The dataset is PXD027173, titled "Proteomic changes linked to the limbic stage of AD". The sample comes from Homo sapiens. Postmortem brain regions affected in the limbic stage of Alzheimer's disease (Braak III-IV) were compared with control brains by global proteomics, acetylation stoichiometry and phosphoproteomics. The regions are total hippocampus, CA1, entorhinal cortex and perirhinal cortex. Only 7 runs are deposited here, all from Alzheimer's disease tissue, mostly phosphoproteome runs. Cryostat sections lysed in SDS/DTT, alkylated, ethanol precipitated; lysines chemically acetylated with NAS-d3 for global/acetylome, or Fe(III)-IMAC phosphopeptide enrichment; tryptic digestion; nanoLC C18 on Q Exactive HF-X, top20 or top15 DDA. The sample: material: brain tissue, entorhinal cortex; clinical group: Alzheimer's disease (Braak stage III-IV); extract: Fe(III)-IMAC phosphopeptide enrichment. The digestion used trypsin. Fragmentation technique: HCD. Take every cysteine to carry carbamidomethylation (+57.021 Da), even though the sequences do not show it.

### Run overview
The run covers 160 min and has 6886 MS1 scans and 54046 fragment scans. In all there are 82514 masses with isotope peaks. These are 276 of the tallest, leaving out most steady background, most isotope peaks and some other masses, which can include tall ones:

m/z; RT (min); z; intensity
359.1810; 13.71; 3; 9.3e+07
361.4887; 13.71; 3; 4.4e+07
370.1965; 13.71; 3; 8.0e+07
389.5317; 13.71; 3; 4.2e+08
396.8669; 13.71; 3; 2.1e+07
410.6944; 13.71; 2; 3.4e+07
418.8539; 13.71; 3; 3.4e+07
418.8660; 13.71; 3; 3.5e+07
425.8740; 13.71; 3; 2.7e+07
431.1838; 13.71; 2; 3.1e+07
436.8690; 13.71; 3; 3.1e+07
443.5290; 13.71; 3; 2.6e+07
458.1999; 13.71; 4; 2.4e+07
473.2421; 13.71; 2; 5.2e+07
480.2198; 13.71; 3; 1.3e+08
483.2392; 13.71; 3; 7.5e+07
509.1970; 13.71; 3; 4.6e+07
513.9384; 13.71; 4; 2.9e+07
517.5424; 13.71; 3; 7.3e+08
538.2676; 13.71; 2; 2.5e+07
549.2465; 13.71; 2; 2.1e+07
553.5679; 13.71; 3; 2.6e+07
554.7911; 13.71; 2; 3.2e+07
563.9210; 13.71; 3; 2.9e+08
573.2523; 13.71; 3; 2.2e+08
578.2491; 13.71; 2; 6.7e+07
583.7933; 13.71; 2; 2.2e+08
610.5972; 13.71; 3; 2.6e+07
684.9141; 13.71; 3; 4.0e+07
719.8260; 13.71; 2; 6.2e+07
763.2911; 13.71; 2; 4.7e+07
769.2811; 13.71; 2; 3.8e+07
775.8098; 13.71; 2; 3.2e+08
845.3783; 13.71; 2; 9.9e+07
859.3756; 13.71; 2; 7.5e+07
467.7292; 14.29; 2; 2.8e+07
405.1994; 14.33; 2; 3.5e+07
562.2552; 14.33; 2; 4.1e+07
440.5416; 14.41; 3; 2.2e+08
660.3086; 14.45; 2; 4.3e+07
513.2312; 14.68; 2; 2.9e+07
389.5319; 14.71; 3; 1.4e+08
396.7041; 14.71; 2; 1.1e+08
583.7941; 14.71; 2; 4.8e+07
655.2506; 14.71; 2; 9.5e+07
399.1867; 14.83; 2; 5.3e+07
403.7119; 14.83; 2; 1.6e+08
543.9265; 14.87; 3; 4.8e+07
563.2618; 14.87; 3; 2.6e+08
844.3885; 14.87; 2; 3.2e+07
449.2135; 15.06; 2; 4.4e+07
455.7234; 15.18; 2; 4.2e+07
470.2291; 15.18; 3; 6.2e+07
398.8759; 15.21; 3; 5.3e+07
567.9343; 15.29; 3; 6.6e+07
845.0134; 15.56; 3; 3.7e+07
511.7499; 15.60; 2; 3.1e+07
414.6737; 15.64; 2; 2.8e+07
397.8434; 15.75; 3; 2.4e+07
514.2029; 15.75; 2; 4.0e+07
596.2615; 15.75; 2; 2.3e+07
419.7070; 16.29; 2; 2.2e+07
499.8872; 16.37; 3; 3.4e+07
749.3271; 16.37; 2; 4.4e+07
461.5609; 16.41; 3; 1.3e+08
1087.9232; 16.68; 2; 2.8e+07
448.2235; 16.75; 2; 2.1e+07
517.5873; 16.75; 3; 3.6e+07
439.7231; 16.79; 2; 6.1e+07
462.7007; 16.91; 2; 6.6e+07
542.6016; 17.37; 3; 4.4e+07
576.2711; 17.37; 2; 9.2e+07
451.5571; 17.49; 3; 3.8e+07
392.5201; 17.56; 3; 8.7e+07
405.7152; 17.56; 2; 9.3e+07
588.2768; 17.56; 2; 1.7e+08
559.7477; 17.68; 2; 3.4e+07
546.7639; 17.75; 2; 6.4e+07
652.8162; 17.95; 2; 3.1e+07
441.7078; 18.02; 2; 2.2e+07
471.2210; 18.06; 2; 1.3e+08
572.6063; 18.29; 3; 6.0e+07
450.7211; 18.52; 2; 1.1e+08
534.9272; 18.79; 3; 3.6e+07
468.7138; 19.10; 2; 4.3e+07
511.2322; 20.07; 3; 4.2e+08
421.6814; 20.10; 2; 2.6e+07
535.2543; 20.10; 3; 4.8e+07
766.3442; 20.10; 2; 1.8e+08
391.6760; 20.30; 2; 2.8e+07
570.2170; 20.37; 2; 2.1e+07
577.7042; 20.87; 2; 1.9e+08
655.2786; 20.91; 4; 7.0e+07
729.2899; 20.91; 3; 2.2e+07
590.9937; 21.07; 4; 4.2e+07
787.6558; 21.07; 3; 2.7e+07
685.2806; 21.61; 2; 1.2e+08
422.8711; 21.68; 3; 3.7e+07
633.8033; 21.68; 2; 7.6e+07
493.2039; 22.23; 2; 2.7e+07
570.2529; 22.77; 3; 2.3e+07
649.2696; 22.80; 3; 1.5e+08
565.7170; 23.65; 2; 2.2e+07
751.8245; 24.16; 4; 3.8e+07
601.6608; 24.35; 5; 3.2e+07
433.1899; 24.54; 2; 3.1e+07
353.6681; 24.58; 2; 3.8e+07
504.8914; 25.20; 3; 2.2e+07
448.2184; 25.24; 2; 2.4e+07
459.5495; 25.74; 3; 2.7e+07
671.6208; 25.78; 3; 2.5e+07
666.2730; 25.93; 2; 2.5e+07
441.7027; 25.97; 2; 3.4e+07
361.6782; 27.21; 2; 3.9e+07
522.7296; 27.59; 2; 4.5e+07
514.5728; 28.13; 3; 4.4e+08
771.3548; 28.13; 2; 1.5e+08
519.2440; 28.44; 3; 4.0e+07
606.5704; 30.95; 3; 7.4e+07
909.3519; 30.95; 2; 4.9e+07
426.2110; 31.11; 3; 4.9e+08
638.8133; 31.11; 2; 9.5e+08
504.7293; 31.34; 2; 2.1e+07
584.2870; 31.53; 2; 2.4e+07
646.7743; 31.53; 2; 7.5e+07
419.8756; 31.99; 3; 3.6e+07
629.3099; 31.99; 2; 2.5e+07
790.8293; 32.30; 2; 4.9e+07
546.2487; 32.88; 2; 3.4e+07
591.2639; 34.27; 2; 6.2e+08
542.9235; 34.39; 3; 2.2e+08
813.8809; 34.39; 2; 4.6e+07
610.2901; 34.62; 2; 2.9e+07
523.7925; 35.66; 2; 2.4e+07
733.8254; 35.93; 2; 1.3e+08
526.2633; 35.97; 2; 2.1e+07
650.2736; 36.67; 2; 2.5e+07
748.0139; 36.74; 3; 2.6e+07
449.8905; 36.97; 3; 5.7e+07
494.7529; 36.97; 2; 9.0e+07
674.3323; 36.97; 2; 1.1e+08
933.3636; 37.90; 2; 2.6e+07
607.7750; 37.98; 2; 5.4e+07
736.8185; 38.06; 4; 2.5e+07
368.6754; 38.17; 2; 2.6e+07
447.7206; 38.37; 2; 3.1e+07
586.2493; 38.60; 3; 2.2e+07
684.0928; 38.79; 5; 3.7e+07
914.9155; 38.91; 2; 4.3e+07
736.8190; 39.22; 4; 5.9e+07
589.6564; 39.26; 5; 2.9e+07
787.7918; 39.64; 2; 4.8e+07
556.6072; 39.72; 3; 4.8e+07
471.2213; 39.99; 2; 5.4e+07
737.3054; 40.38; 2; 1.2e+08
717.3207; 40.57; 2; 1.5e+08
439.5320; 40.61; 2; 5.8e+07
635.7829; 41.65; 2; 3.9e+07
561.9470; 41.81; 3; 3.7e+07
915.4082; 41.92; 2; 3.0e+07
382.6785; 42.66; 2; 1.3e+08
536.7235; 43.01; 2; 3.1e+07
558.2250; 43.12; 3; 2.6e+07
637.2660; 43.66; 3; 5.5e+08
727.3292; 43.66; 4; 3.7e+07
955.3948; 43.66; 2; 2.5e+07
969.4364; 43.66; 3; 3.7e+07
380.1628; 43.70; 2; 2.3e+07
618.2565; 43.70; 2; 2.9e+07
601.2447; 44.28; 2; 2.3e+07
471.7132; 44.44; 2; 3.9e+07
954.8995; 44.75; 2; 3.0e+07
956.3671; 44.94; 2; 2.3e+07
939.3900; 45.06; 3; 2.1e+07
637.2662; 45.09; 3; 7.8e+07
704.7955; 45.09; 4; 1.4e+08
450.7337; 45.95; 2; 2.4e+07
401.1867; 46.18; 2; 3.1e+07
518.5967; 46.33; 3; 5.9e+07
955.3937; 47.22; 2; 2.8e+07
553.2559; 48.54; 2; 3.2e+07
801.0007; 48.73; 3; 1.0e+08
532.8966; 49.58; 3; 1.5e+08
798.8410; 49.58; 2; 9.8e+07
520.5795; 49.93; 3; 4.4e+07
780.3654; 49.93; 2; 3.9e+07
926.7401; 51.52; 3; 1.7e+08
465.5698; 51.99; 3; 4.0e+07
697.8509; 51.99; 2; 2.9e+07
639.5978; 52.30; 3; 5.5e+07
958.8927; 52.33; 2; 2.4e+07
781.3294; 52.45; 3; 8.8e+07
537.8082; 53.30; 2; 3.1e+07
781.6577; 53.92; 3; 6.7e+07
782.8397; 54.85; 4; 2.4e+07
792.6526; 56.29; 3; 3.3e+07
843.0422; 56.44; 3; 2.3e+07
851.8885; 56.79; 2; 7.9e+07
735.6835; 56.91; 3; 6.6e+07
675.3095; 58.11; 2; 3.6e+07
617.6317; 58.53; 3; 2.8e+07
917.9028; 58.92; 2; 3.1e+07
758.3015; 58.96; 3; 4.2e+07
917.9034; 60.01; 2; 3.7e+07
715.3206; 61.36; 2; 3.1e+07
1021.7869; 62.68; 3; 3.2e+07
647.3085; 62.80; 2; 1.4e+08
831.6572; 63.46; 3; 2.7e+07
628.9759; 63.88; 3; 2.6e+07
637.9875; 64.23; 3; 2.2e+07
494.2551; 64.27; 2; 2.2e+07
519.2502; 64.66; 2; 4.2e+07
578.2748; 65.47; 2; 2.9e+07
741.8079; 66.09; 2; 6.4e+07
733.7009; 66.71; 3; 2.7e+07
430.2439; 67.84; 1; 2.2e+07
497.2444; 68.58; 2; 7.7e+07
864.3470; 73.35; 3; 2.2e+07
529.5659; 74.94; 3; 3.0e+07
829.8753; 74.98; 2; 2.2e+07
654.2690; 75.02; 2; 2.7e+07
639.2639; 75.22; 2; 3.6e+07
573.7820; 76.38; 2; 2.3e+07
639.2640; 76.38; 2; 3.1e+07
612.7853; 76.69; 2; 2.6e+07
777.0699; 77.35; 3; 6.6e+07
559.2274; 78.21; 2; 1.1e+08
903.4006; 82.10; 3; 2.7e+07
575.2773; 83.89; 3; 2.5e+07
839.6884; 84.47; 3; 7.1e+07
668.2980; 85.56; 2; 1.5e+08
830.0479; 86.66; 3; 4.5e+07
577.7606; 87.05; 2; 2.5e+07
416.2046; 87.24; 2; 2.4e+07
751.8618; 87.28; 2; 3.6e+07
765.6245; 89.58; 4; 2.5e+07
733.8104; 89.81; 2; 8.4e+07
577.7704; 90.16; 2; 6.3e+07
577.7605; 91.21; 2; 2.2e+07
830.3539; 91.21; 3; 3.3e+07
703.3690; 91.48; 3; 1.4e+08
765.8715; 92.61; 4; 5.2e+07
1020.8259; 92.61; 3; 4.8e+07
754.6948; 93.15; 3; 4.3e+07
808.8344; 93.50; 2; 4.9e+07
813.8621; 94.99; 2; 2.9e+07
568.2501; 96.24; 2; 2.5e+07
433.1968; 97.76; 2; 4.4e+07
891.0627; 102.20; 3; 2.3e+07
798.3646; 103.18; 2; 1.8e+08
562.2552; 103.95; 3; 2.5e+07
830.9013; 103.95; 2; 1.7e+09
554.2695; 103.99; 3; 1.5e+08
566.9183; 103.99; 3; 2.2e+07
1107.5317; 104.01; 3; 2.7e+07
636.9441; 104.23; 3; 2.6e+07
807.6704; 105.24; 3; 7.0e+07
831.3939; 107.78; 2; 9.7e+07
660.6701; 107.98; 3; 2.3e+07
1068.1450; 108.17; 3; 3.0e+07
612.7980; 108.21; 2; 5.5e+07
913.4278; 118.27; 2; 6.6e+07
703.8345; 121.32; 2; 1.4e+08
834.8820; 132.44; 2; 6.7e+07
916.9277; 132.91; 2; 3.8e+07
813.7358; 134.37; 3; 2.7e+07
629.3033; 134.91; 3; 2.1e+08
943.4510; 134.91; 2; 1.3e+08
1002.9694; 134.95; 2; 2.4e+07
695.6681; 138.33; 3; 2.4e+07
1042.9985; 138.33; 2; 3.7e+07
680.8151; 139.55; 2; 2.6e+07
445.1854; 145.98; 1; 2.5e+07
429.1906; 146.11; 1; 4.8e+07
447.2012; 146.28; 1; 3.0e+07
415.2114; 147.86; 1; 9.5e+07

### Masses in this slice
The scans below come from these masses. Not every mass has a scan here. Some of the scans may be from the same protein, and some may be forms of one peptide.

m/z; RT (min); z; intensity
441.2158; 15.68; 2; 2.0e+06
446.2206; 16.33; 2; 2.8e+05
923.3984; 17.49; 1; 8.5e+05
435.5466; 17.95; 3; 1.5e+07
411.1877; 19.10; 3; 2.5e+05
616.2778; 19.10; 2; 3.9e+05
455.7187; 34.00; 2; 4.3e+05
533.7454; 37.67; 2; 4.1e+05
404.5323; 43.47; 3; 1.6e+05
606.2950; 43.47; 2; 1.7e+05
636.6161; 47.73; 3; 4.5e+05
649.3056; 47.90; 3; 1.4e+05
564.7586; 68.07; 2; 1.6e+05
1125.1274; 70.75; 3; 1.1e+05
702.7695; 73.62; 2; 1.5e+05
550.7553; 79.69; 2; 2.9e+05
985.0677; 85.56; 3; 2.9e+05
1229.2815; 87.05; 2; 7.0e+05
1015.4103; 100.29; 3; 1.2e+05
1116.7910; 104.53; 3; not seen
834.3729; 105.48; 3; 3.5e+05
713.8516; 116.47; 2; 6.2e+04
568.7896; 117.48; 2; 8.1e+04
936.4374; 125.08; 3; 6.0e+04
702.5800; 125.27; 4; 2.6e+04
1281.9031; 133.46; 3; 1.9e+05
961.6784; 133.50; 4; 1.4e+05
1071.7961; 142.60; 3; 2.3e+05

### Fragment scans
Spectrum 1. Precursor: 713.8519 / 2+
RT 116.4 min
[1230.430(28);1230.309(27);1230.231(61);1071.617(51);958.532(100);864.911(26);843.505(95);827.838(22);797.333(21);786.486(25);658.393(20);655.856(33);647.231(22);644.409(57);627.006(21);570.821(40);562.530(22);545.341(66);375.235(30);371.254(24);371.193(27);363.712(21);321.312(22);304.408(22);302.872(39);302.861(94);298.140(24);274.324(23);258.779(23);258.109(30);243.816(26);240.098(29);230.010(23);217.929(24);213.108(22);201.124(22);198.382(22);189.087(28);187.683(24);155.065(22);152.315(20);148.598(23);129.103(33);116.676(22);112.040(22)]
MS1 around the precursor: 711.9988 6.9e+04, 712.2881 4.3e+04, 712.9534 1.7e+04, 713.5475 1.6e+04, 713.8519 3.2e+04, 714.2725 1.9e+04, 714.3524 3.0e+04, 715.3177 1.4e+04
Likeliest peptide: TSS[+79.9663]LDGAAVAVLSR 95%
Source protein: Rho GTPase-activating protein 22 (ARHGAP22, Q7Z5H3)
Identified fragments:
b2 189.087
b3-H3PO4 258.109
b4-H3PO4 371.193
y3 375.235
y5 545.341
y12-H3PO4²⁺ 570.821
y6 644.409
y8 786.486
y9 843.505
y10 958.532
y11 1071.617

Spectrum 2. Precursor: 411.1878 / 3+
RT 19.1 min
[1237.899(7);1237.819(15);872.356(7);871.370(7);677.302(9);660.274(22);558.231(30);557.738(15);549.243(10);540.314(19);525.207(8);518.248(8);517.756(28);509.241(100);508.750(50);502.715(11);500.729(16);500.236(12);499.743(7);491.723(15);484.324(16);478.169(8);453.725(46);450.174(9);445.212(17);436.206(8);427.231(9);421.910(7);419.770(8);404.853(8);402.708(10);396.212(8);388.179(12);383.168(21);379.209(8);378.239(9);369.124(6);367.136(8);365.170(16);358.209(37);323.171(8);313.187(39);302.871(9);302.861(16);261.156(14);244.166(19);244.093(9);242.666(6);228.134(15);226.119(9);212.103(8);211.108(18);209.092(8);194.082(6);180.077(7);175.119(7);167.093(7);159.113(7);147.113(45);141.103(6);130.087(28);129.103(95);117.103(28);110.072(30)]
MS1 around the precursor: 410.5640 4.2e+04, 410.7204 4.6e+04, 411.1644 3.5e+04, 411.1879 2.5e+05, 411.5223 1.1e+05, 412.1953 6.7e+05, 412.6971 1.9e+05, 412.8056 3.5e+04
Likeliest peptide: VQDNHLS[+79.9663]PNK 99%
Source protein: Potassium voltage-gated channel subfamily B member 1 (KCNB1, Q14721)
Identified fragments:
H immonium 110.072
y1-H2O 129.103
y1-NH3 130.087
y1 147.113
b2-NH3 211.108
b2 228.134
y2 261.156
y3 358.209
internal DNH 367.136
y6²⁺ 388.179
y7-H3PO4²⁺ 396.212
y4-H3PO4 427.231
y8-H3PO4²⁺ 453.725
y8²⁺ 502.715
y9-H3PO4²⁺ 517.756
y4 525.207
y5-H3PO4 540.314
y9-H2O²⁺ 557.738
y9-NH3²⁺ 558.231

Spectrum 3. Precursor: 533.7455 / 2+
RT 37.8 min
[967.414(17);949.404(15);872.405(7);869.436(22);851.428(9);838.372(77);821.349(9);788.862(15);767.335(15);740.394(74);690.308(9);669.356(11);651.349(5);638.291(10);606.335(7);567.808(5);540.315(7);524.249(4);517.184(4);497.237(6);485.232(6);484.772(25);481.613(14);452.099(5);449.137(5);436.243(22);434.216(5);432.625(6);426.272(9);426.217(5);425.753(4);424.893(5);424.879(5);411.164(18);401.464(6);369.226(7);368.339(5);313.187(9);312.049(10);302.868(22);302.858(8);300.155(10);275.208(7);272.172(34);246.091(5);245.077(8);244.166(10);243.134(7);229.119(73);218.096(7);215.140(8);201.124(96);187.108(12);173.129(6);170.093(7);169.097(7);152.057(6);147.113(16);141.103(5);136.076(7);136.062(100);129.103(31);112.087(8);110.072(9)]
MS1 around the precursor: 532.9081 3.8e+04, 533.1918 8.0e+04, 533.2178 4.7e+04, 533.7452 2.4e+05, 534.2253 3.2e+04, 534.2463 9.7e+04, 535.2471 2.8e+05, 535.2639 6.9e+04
Likeliest peptide: VEAENIS[+79.9663]PK 99%
Source protein: Cordon-bleu protein-like 1 (COBLL1, Q53SF7)
Identified fragments:
y1-H2O 129.103
y1 147.113
a2 201.124
b2 229.119
y2 244.166
b3 300.155
y3-H3PO4 313.187
y3 411.164
y4-H3PO4 426.272
y4 524.249
y5-H3PO4 540.315
y5 638.291
y6-H3PO4 669.356
y7-H3PO4 740.394
y6 767.335
y7-NH3 821.349
y7 838.372
y8-H3PO4 869.436
y8-H2O 949.404
y8 967.414

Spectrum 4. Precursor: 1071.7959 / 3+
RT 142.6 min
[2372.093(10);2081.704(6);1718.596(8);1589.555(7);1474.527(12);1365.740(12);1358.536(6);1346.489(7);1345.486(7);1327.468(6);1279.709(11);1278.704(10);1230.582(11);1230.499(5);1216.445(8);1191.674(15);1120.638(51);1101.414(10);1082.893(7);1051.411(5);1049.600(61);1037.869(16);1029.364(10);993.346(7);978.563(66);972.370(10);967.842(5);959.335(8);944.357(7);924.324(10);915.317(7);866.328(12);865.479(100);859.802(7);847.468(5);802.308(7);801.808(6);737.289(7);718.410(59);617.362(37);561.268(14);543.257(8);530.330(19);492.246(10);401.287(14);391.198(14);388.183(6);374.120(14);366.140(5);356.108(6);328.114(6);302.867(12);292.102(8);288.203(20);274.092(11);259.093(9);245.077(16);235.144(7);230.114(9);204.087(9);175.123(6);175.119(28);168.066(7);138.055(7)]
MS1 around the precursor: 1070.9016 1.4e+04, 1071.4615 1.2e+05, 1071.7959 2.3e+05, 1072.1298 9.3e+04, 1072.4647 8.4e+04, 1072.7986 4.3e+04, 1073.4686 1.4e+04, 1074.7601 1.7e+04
Likeliest peptide: VYQTS[+79.9663]PTDEDEEDEESSAAALFTSELLR with an M+1 precursor 95%
Source protein: TRAF2 and NCK-interacting protein kinase (TNIK, Q9UKE5)
Identified fragments:
y1 175.119
internal QT 230.114
a2 235.144
internal DE 245.077
internal EE 259.093
y2 288.203
internal EDE-H2O 356.108
internal EDE 374.120
b3 391.198
y3 401.287
b4 492.246
y4 530.330
b5-H3PO4 561.268
y5 617.362
y6 718.410
y7-H2O 847.468
y7 865.479
b8 972.370
y8 978.563
y9 1049.600
b9 1101.414
y10 1120.638
y11 1191.674
b10 1216.445
y12 1278.704
y12+i 1279.709
b11-H2O 1327.468
b11 1345.486
b11+i 1346.489
y13 1365.740
b12 1474.527
b13 1589.555
b14 1718.596

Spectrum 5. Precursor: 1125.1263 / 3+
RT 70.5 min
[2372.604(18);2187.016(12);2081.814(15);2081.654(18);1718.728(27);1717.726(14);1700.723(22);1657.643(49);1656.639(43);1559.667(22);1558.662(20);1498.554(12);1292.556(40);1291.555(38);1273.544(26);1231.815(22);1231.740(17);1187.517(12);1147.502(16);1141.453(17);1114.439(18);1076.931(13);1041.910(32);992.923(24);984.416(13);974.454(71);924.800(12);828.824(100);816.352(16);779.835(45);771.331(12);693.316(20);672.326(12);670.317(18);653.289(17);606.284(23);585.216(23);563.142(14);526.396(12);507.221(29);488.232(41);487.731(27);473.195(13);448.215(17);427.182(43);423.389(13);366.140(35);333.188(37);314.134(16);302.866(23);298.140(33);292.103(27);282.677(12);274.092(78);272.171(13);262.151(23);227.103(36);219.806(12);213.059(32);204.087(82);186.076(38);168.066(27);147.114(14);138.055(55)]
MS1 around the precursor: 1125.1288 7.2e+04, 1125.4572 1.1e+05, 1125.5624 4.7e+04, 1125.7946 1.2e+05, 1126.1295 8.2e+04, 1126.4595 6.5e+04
Likeliest peptide: QPGSTAQYDAGAGSPEAEPTDSDS[+79.9663]PPSSSADASR 85%
Source protein: Cyclin-G-associated kinase (GAK, O14976)
Identified fragments:
y2 262.151
internal PEA 298.140
internal SPE 314.134
y3 333.188
internal PEAE 427.182
y4 448.215
y10²⁺ 487.731
y6 606.284
b7-NH3 653.289
b7 670.317
y7 693.316
y16-H3PO4²⁺ 779.835
b8-NH3 816.352
y16²⁺ 828.824
y10 974.454
y20-H3PO4²⁺ 992.923
y20²⁺ 1041.910
y11 1141.453
b12 1147.502
b14-H2O 1273.544
b14 1291.555
b14+i 1292.556
y16-H3PO4 1558.662
y16-H3PO4+i 1559.667
y16 1656.639
y16+i 1657.643
b18 1717.726
b18+i 1718.728

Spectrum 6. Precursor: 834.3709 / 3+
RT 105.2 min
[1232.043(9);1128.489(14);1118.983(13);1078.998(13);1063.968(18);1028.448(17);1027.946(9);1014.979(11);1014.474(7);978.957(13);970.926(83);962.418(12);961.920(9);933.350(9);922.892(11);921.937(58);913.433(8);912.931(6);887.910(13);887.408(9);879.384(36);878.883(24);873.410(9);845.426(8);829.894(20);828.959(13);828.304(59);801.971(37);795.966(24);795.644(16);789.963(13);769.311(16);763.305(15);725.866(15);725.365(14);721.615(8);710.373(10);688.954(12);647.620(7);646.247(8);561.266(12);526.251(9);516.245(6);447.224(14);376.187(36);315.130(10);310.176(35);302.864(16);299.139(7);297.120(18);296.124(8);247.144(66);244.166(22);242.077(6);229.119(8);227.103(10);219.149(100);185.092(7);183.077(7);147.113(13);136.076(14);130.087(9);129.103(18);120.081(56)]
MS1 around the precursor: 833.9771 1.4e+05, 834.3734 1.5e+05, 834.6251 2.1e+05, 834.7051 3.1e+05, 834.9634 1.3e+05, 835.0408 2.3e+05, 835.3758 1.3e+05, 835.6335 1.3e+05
Likeliest peptide: FVEANPSPDASQHSSFFIES[+79.9663]PK 35% / FVEANPSPDASQHSS[+79.9663]FFIESPK 30% / FVEANPSPDASQHS[+79.9663]SFFIESPK 20%
The site of the modification is ambiguous.
Source protein: Potassium voltage-gated channel subfamily B member 1 (KCNB1, Q14721)
Identified fragments (top candidate):
F immonium 120.081
y1-H2O 129.103
y1-NH3 130.087
y1 147.113
internal PS 185.092
a2 219.149
internal VE 229.119
y2 244.166
b2 247.144
internal EAN-H2O 297.120
internal EAN 315.130
b3 376.187
b4 447.224
b5 561.266
y15-H3PO4²⁺ 829.894
y16-H3PO4²⁺ 873.410
y15²⁺ 878.883
y15²⁺+i 879.384
y17-H3PO4²⁺ 921.937
y17-H2O²⁺ 961.920
y17-NH3²⁺ 962.418
y17²⁺ 970.926
y18-H3PO4²⁺ 978.957
y19-H3PO4²⁺ 1014.474
y19-H3PO4²⁺+i 1014.979
y18²⁺ 1027.946
y18²⁺+i 1028.448
y20-H3PO4²⁺ 1078.998
y20-H2O²⁺ 1118.983

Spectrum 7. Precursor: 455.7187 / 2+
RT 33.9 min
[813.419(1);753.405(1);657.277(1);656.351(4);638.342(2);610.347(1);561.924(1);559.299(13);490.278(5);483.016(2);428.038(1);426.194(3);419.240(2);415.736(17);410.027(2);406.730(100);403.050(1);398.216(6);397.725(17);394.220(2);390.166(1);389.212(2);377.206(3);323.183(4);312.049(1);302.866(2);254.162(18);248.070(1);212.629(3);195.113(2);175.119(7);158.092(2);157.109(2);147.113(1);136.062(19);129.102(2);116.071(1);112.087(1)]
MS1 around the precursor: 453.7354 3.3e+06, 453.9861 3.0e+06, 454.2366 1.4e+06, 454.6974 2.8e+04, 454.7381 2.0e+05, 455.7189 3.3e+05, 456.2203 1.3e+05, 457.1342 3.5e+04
Likeliest peptide: RPS[+79.9663]APFR 99%
Source protein: G-protein coupled receptor family C group 5 member B (GPRC5B, Q9NZH0)
Identified fragments:
R-NH3 immonium 112.087
y1-H2O 157.109
y1-NH3 158.092
y1 175.119
b2 254.162
b3-H3PO4 323.183
b4-H3PO4 394.220
precursor-H3PO4²⁺ 406.730
y3 419.240
y4 490.278
y5-H3PO4 559.299
b6-H3PO4 638.342
y6-H3PO4 656.351
y5 657.277

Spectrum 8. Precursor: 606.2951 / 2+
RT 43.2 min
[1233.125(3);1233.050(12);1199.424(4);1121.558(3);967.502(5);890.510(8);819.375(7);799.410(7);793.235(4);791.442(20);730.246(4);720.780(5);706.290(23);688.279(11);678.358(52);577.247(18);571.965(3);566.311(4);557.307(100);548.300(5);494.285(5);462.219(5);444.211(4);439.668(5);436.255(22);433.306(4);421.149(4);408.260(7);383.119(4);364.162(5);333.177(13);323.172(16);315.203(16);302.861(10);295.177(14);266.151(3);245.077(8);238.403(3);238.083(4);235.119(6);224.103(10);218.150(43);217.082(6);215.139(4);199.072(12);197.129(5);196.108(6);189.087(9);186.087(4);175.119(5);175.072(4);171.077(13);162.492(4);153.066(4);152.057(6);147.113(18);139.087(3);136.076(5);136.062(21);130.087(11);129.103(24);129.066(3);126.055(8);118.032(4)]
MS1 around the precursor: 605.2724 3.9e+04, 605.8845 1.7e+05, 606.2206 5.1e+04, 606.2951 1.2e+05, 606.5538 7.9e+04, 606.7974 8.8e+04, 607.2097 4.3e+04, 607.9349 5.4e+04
Likeliest peptide: GS[+79.9663]PVLPHEPAK 99%
Source protein: TRAF2 and NCK-interacting protein kinase (TNIK, Q9UKE5)
Identified fragments:
y1-H2O 129.103
y1-NH3 130.087
y1 147.113
internal PV 197.129
y2 218.150
b3-H3PO4 224.103
internal PH 235.119
y3 315.203
b4-H3PO4 323.172
internal PHE 364.162
b4 421.149
b5-H3PO4 436.255
y9²⁺ 494.285
precursor-H3PO4²⁺ 557.307
y6 678.358
y7 791.442
b8-H3PO4 799.410
y8 890.510
b10-H3PO4 967.502

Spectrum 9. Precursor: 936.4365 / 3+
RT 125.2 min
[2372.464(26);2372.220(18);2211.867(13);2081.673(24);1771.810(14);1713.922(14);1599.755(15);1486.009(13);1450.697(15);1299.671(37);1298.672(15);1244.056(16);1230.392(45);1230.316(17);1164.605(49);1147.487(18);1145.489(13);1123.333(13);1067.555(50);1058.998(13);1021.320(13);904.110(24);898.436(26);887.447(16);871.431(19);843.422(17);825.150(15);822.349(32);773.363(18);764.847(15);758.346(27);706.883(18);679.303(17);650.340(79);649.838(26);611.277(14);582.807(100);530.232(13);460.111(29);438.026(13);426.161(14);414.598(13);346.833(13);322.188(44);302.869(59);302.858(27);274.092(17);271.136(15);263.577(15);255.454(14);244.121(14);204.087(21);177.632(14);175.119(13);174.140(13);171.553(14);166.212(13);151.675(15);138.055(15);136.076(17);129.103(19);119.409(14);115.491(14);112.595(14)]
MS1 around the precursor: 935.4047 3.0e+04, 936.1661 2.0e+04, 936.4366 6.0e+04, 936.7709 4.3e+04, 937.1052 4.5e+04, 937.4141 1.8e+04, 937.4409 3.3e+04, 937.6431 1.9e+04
Likeliest peptide: KKN[+0.9840]VT[+79.9663]ESPSFSAGDNPPVLFSSDFR 85%
Source protein: Myelin-associated glycoprotein (MAG, P20916)
Identified fragments:
b2²⁺ 129.103
y1 175.119
y2 322.188
y10²⁺ 582.807
y5 611.277
b12²⁺ 679.303
y6 758.346
b15-H3PO4²⁺ 773.363
b15²⁺ 822.349
y7 871.431
y9 1067.555
y10 1164.605
y13 1450.697

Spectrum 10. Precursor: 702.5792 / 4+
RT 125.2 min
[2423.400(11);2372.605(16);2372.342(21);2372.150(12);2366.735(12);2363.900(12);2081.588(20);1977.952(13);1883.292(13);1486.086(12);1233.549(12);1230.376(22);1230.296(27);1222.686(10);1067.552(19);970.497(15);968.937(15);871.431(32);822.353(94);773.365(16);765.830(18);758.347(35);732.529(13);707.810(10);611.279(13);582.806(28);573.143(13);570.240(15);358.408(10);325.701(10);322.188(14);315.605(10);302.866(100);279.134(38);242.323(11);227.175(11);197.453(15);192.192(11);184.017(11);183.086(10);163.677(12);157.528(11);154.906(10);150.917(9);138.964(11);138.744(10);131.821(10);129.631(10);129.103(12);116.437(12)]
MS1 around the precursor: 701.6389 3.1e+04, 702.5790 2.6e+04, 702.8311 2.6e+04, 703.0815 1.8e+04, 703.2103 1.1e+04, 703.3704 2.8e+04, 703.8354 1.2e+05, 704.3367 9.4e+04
The same neutral mass as scan 9, at another charge and at about the same time. Shared peaks include scan 9's b2²⁺, b15²⁺, y2, y5, y6, y7, y9 and y10²⁺.
Likeliest peptide: KKN[+0.9840]VT[+79.9663]ESPSFSAGDNPPVLFSSDFR 70% / KKNVT[+79.9663]ESPSFSAGDN[+0.9840]PPVLFSSDFR 20%
Source protein: Myelin-associated glycoprotein (MAG, P20916)
Identified fragments (top candidate):
b2²⁺ 129.103
y2 322.188
y10²⁺ 582.806
y5 611.279
b13²⁺ 707.810
y6 758.347
b15-H3PO4²⁺ 773.365
b15²⁺ 822.353
y7 871.431
b18²⁺ 968.937
y8 970.497
y9 1067.552

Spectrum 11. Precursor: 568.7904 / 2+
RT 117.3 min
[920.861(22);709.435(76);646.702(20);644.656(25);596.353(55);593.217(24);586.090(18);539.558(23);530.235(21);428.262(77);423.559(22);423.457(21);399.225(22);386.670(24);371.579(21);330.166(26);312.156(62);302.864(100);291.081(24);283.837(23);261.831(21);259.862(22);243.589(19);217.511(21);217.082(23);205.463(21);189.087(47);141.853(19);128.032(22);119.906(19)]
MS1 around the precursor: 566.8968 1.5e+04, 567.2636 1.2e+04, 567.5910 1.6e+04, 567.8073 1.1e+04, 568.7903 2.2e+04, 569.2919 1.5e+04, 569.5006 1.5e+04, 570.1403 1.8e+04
Likeliest peptide: DTLLS[+79.9663]VPGVR 90%
Source protein: Probable proton-coupled zinc antiporter SLC30A3 (SLC30A3, Q99726)
Identified fragments:
a2 189.087
b2 217.082
b3-H2O 312.156
b3 330.166
y4 428.262
y6-H3PO4 596.353
y7-H3PO4 709.435

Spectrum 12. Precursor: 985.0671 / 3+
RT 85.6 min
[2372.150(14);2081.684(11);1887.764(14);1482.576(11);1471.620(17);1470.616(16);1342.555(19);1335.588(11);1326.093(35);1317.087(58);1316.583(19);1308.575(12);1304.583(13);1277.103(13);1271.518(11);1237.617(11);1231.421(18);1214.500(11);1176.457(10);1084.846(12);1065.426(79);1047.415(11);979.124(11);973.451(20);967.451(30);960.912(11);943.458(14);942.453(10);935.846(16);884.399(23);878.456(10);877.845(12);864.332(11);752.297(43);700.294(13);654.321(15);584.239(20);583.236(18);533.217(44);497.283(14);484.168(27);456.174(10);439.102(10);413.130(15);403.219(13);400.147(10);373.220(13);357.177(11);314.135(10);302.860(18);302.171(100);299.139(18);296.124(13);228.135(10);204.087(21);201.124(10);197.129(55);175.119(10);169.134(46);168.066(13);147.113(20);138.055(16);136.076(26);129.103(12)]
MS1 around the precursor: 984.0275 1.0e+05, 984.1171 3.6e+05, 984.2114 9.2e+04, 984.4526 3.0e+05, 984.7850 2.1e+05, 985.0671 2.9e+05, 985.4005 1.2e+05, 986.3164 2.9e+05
Likeliest peptide: SLDLDHSMDEAGAGASNSEPSEPDS[+79.9663]PTR with an M+1 precursor 90%
Source protein: Rho GTPase-activating protein 22 (ARHGAP22, Q7Z5H3)
Identified fragments:
y1 175.119
b2 201.124
internal SEP-H2O 296.124
internal SEP 314.135
y3 373.220
y9²⁺ 533.217
y6-H3PO4 654.321
b14²⁺ 700.294
y6 752.297
y9-H3PO4 967.451
y9-H2O 1047.415
y9 1065.426
y10-H2O 1176.457
b11 1214.500
b12 1271.518
b13 1342.555
b15 1470.616
b15+i 1471.620
y13 1482.576
b19 1887.764

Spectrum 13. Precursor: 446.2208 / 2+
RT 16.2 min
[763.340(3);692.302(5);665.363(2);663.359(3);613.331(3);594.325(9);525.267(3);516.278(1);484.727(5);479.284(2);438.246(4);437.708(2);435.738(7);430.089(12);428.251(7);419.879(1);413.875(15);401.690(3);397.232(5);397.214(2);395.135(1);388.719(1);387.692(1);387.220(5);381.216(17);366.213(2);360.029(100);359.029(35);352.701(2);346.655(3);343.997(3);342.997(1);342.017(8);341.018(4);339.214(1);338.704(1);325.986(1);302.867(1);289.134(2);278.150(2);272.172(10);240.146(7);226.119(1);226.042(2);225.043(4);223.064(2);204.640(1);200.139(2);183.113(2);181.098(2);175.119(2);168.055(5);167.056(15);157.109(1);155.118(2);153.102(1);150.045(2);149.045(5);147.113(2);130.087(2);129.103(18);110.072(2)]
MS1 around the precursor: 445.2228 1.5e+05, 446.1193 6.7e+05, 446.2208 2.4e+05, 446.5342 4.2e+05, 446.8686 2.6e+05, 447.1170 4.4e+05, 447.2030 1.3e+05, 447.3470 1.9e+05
Likeliest peptide: KAPS[+79.9663]PPSK 90%
Source protein: Cordon-bleu protein-like 1 (COBLL1, Q53SF7)
Identified fragments:
y1-H2O 129.103
y1-NH3 130.087
y1 147.113
b2-NH3 183.113
b2 200.139
y6²⁺ 346.655
b4-H3PO4 366.213
precursor-H3PO4²⁺ 397.232
y4 428.251
precursor-NH3²⁺ 437.708
y6-H3PO4 594.325
y7-H3PO4 665.363
y6 692.302
y7 763.340

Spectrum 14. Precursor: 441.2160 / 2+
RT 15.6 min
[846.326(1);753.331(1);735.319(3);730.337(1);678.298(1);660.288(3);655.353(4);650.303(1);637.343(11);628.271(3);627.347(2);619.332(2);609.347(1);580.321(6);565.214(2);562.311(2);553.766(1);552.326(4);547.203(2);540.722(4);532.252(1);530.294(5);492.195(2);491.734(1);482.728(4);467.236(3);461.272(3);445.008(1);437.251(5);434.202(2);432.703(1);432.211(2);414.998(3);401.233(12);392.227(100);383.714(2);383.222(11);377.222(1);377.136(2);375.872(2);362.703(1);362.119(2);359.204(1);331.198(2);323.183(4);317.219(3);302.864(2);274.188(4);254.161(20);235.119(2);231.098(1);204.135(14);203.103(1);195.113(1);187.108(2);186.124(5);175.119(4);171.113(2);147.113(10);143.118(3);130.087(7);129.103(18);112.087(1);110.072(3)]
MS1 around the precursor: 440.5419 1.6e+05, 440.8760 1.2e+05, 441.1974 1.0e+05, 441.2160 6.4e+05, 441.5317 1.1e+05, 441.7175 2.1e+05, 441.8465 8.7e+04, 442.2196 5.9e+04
Likeliest peptide: RPS[+79.9663]GSLGK 99%
Source protein: G-protein coupled receptor family C group 5 member B (GPRC5B, Q9NZH0)
Identified fragments:
R-NH3 immonium 112.087
y1-H2O 129.103
y1-NH3 130.087
internal LG-CO 143.118
y1 147.113
internal LG 171.113
y2-H2O 186.124
y2-NH3 187.108
y2 204.135
b2 254.161
y3 317.219
b3-H3PO4 323.183
precursor-H3PO4²⁺ 392.227
precursor-H2O²⁺ 432.211
precursor-NH3²⁺ 432.703
y5 461.272
b5-H3PO4 467.236
y6-H3PO4 530.294
b5-H2O 547.203
b5 565.214
b6-H3PO4 580.321
y7-H3PO4 627.347
y6 628.271
b7-H3PO4 637.343
a6 650.303
b6-H2O 660.288
b6 678.298
b7 735.319

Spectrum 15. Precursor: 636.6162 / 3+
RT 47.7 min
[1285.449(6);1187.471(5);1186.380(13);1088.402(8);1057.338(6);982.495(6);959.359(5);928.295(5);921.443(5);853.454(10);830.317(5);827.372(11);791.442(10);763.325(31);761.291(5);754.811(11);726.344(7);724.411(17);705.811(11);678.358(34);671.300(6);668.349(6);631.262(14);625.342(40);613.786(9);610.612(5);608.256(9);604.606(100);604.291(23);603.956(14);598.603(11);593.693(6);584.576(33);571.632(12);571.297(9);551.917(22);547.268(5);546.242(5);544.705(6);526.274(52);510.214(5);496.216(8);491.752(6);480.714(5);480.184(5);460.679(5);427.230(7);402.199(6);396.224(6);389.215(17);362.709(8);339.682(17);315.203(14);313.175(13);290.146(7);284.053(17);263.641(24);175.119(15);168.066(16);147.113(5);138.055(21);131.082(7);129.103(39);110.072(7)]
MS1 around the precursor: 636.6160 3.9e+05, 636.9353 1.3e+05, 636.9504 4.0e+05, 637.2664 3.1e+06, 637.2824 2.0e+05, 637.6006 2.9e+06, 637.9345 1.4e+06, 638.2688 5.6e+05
Likeliest peptide: ANSKS[+79.9663]EGS[+79.9663]PVLPHEPAK 45% / ANS[+79.9663]KSEGS[+79.9663]PVLPHEPAK 35% / ANS[+79.9663]KS[+79.9663]EGSPVLPHEPAK 10%
The site of the modification is ambiguous.
Source protein: TRAF2 and NCK-interacting protein kinase (TNIK, Q9UKE5)
Identified fragments (top candidate):
H immonium 110.072
y1-H2O 129.103
y1 147.113
y3 315.203
y6²⁺ 339.682
y7²⁺ 396.224
b9-H3PO4²⁺ 460.679
b10-H3PO4²⁺ 510.214
precursor-H3PO4³⁺ 603.956
precursor-H3PO4³⁺+i 604.291
y6 678.358
y7 791.442

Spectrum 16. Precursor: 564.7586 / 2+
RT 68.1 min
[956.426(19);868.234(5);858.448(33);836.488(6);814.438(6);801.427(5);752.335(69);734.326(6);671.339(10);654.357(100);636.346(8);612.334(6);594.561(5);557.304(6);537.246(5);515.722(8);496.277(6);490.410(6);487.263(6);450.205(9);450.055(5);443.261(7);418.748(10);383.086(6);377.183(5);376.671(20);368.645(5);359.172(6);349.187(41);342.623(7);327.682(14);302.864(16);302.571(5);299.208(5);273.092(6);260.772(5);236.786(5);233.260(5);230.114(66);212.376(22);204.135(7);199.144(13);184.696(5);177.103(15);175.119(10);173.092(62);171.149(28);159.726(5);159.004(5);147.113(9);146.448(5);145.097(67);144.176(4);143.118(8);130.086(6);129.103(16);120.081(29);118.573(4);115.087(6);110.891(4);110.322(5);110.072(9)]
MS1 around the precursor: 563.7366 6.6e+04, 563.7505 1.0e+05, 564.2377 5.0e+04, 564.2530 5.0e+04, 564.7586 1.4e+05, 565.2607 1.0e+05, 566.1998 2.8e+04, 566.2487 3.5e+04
Likeliest peptide: TAGFPNGS[+79.9663]LGK 99%
Source protein: G-protein coupled receptor family C group 5 member B (GPRC5B, Q9NZH0)
Identified fragments:
F immonium 120.081
y1-H2O 129.103
y1-NH3 130.086
a2 145.097
y1 147.113
b2 173.092
y2 204.135
b3 230.114
y3-H2O 299.208
y7-H3PO4²⁺ 327.682
a4 349.187
b4-H2O 359.172
y7²⁺ 376.671
b4 377.183
y5-H3PO4 443.261
y8²⁺ 450.205
y6-H3PO4 557.304
y7-H3PO4 654.357
y7-H2O 734.326
y7 752.335
y8-H3PO4 801.427
y9-H3PO4 858.448
y9 956.426

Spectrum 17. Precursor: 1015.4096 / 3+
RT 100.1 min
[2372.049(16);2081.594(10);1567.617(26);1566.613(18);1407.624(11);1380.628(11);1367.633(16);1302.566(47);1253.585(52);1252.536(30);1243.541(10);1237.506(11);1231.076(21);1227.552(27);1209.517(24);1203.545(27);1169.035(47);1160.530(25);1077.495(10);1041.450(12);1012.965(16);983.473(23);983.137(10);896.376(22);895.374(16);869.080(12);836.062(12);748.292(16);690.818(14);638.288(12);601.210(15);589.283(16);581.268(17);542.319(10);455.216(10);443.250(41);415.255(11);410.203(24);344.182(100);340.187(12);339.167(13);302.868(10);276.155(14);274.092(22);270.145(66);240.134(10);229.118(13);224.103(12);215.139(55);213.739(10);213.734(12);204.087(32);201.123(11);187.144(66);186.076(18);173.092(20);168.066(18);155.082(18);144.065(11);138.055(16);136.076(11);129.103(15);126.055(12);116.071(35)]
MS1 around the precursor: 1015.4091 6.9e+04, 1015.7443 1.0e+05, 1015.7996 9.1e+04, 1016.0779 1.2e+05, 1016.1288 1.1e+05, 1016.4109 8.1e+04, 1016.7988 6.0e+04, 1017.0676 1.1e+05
Likeliest peptide: NSHELGPCPEDGSDAPLEDSTADAAAS[+79.9663]PGP 80% / NSHELGPCPEDGSDAPLEDS[+79.9663]TADAAASPGP 5%
The site of the modification is ambiguous.
Source protein: Rho guanine nucleotide exchange factor 11 (ARHGEF11, O15085)
Identified fragments (top candidate):
y1 116.071
y2-H2O 155.082
y2 173.092
y3 270.145
y4-H3PO4 339.167
y5-H3PO4 410.203
b5 581.268
b6 638.288
b14²⁺ 748.292
b8 895.374
y12-H3PO4 1041.450
y15-H3PO4 1380.628
b15 1566.613
b15+i 1567.617

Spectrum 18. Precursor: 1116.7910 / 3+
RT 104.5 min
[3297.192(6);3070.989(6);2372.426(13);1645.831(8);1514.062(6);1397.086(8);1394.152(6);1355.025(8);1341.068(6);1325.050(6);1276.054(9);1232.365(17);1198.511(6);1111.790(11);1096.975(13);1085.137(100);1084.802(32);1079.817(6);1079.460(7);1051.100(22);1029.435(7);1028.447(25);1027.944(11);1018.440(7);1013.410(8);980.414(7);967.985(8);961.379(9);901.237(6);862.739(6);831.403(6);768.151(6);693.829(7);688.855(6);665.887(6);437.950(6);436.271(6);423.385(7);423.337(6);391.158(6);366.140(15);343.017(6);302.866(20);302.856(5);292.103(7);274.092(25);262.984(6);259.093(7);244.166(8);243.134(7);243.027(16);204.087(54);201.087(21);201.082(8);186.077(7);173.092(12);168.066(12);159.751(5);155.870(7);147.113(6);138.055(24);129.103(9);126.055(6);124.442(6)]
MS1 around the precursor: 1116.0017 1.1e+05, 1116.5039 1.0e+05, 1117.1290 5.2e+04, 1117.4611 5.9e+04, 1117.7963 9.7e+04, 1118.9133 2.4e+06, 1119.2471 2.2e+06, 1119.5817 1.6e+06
Likeliest peptide: unknown

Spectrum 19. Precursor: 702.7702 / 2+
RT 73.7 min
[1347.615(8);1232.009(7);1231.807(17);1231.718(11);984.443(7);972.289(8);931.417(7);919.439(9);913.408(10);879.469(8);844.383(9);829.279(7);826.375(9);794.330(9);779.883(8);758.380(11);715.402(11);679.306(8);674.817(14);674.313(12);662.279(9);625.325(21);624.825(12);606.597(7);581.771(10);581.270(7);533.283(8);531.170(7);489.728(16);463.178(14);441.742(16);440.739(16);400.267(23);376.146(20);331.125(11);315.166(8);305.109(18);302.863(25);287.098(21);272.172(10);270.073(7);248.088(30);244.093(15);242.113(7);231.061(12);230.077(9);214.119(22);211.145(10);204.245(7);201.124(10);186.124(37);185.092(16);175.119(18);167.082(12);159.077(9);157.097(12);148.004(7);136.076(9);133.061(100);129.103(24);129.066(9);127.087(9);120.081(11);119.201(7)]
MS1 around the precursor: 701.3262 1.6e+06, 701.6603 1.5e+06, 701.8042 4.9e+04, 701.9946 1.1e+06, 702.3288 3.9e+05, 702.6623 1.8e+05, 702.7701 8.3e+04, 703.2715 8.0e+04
Likeliest peptide: NVTES[+79.9663]PSFSAGDN 95%
Source protein: Myelin-associated glycoprotein (MAG, P20916)
Identified fragments:
F immonium 120.081
y1 133.061
a2 186.124
b2 214.119
y2-H2O 230.077
y2-NH3 231.061
internal AGD 244.093
y2 248.088
y3-H2O 287.098
y3 305.109
b3 315.166
internal SAGD 331.125
y4 376.146
y5 463.178
y8 794.330
b8-H3PO4 844.383
b9-H3PO4 931.417

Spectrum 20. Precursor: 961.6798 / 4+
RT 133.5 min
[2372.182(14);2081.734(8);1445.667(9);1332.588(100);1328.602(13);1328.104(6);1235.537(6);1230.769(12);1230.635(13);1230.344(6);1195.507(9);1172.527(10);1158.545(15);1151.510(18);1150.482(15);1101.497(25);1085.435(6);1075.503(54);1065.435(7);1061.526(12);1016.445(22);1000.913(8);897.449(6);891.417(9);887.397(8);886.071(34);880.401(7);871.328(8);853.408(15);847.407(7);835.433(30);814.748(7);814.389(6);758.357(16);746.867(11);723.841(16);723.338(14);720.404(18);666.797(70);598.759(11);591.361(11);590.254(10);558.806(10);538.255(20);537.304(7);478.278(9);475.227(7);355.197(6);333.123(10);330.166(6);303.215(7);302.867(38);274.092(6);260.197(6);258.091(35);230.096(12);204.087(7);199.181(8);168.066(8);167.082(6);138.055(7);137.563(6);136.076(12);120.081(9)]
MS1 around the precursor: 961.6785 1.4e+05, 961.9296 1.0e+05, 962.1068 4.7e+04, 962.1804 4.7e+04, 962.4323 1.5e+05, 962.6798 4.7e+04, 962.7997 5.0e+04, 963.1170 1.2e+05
Likeliest peptide: HQVLLEDPEQEGS[+79.9663]AEEEELGVLPCPSTSLDGENR 99%
Source protein: Rho guanine nucleotide exchange factor 11 (ARHGEF11, O15085)
Identified fragments:
internal PC-CO 230.096
internal PC 258.091
y4 475.227
b4 478.278
y10²⁺ 538.255
y5 590.254
b5 591.361
y12²⁺ 666.797
b6 720.404
y13²⁺ 723.338
y13²⁺+i 723.841
b14-H3PO4²⁺ 758.357
b7 835.433
b16-H3PO4²⁺ 887.397
y8 891.417
b17²⁺ 1000.913
b18-H3PO4²⁺ 1016.445
b9 1061.526
b18²⁺ 1065.435
y10 1075.503
b20-H3PO4²⁺ 1101.497
b20²⁺ 1150.482
y11 1235.537
y12 1332.588
y13 1445.667

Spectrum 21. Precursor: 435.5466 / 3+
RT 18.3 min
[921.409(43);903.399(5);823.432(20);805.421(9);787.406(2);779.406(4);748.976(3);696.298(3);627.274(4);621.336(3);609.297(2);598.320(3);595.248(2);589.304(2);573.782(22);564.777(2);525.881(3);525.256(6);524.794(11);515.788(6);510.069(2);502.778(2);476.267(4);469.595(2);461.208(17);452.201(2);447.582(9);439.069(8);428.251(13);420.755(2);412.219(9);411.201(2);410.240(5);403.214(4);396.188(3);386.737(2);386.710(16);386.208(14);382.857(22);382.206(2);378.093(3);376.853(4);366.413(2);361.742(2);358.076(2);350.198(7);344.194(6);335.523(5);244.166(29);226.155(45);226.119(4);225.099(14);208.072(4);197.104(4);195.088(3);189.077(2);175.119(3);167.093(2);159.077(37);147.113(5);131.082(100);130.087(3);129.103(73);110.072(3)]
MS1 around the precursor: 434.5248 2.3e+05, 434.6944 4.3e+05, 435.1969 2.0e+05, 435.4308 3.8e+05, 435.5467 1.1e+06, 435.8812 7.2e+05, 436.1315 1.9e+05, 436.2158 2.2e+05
Likeliest peptide: no peptide assigned

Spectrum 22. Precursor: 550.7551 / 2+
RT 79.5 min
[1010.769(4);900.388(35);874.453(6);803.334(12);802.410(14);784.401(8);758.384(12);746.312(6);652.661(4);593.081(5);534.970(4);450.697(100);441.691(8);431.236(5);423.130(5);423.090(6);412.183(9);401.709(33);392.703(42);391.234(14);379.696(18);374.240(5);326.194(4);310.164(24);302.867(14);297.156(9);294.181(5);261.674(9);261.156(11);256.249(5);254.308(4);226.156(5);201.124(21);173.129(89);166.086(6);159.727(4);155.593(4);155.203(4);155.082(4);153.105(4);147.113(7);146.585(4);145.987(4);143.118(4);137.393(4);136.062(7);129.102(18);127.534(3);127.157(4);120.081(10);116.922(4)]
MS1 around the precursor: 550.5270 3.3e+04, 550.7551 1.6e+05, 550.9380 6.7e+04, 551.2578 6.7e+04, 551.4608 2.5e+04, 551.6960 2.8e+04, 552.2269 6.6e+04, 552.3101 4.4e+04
Likeliest peptide: SLPGSTS[+79.9663]PKF 70% / SLPGS[+79.9663]TSPKF 20% / SLPGST[+79.9663]SPKF 10%
The site of the modification is ambiguous.
Source protein: Potassium voltage-gated channel subfamily B member 1 (KCNB1, Q14721)
Identified fragments (top candidate):
F immonium 120.081
internal PG 155.082
y1 166.086
a2 173.129
b2 201.124
internal PK 226.156
y2 294.181
y3 391.234
y8-H3PO4²⁺ 401.709
y8-H2O²⁺ 441.691
y8²⁺ 450.697
y6 746.312
y8-H3PO4 802.410
y7 803.334
y8 900.388

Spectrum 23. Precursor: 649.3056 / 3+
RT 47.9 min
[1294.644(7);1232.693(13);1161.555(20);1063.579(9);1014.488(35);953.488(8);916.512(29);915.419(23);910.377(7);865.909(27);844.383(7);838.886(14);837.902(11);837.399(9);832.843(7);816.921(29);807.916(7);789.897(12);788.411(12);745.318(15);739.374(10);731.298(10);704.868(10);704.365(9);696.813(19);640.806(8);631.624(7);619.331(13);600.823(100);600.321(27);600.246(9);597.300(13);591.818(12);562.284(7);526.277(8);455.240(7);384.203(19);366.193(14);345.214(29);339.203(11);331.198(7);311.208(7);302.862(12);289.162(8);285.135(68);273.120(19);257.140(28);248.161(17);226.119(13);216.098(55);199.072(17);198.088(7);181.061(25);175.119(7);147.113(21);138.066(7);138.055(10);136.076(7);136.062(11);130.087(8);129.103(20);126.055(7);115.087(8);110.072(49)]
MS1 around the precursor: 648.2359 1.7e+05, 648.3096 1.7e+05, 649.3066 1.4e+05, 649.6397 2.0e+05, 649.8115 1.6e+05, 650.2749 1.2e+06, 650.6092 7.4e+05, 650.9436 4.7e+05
Likeliest peptide: SQGPALTASQS[+79.9663]VHEQPTK 50% / SQGPALTAS[+79.9663]QSVHEQPTK 45%
The site of the modification is ambiguous.
Source protein: TRAF2 and NCK-interacting protein kinase (TNIK, Q9UKE5)
Identified fragments (top candidate):
H immonium 110.072
y1-H2O 129.103
y1-NH3 130.087
y1 147.113
b2-H2O 198.088
b2-NH3 199.072
b2 216.098
internal GPA 226.119
y2 248.161
b3 273.120
internal GPAL 339.203
y3 345.214
y11-H3PO4²⁺ 597.300
y12²⁺ 696.813
y13-H3PO4²⁺ 704.365
y13-H3PO4²⁺+i 704.868
y6 739.374
y15-H3PO4²⁺ 788.411
y16-H3PO4²⁺ 816.921
y15²⁺ 837.399
y15²⁺+i 837.902
y16²⁺ 865.909
y12-H3PO4 1294.644

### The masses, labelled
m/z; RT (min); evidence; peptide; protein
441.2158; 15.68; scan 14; RPS[+79.9663]GSLGK; GPRC5B
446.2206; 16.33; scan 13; KAPS[+79.9663]PPSK; COBLL1
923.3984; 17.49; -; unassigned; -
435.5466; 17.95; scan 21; unassigned; -
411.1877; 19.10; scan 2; VQDNHLS[+79.9663]PNK; KCNB1
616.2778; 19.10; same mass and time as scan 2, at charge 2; VQDNHLS[+79.9663]PNK; KCNB1
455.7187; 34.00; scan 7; RPS[+79.9663]APFR; GPRC5B
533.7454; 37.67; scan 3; VEAENIS[+79.9663]PK; COBLL1
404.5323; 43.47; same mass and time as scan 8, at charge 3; GS[+79.9663]PVLPHEPAK; TNIK
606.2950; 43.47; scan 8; GS[+79.9663]PVLPHEPAK; TNIK
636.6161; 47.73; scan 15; ANSKS[+79.9663]EGS[+79.9663]PVLPHEPAK (site uncertain); TNIK
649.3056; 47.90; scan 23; SQGPALTASQS[+79.9663]VHEQPTK (site uncertain); TNIK
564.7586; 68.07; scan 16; TAGFPNGS[+79.9663]LGK; GPRC5B
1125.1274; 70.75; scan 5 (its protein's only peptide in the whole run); QPGSTAQYDAGAGSPEAEPTDSDS[+79.9663]PPSSSADASR; GAK (rests on one peptide)
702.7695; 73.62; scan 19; NVTES[+79.9663]PSFSAGDN; MAG
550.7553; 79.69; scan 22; SLPGSTS[+79.9663]PKF (site uncertain); KCNB1
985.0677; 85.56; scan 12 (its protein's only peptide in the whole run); SLDLDHSMDEAGAGASNSEPSEPDS[+79.9663]PTR with an M+1 precursor; ARHGAP22 (rests on one peptide)
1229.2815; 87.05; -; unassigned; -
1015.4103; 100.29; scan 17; NSHELGPCPEDGSDAPLEDSTADAAAS[+79.9663]PGP (site uncertain); ARHGEF11
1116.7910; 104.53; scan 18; unassigned; -
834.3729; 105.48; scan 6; FVEANPSPDASQHSSFFIES[+79.9663]PK (site uncertain); KCNB1
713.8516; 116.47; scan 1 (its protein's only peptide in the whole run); TSS[+79.9663]LDGAAVAVLSR; ARHGAP22 (rests on one peptide)
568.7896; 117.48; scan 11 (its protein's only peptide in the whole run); DTLLS[+79.9663]VPGVR; SLC30A3 (rests on one peptide)
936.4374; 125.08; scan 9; KKN[+0.9840]VT[+79.9663]ESPSFSAGDNPPVLFSSDFR; MAG
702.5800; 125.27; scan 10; KKN[+0.9840]VT[+79.9663]ESPSFSAGDNPPVLFSSDFR (uncertain); MAG
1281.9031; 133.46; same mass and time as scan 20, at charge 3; HQVLLEDPEQEGS[+79.9663]AEEEELGVLPCPSTSLDGENR; ARHGEF11
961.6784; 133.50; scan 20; HQVLLEDPEQEGS[+79.9663]AEEEELGVLPCPSTSLDGENR; ARHGEF11
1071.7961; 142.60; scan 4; VYQTS[+79.9663]PTDEDEEDEESSAAALFTSELLR with an M+1 precursor; TNIK

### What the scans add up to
- Scans 1 and 12: 2 peptides of Rho GTPase-activating protein 22 (ARHGAP22, Q7Z5H3). These scans cover residues 393-406 and 563-590 of its 698 residues.
- Scans 2, 6 and 22: 3 peptides of Potassium voltage-gated channel subfamily B member 1 (KCNB1, Q14721). These scans cover residues 478-487, 637-658 and 777-786 of its 858 residues.
- Scans 3 and 13: 2 peptides of Cordon-bleu protein-like 1 (COBLL1, Q53SF7). These scans cover residues 363-370 and 432-440 of its 1128 residues.
- Scans 4, 8, 15 and 23: 4 peptides of TRAF2 and NCK-interacting protein kinase (TNIK, Q9UKE5). These scans cover residues 600-617, 762-778 and 981-1008 of its 1360 residues.
- Scans 7, 14 and 16: 3 peptides of G-protein coupled receptor family C group 5 member B (GPRC5B, Q9NZH0). These scans cover residues 347-372 of its 403 residues.
- Scans 9, 10 and 19: 2 peptides of Myelin-associated glycoprotein (MAG, P20916). These scans cover residues 539-563 of its 626 residues.
- Scans 17 and 20: 2 peptides of Rho guanine nucleotide exchange factor 11 (ARHGEF11, O15085). These scans cover residues 1143-1176 and 1493-1522 of its 1522 residues.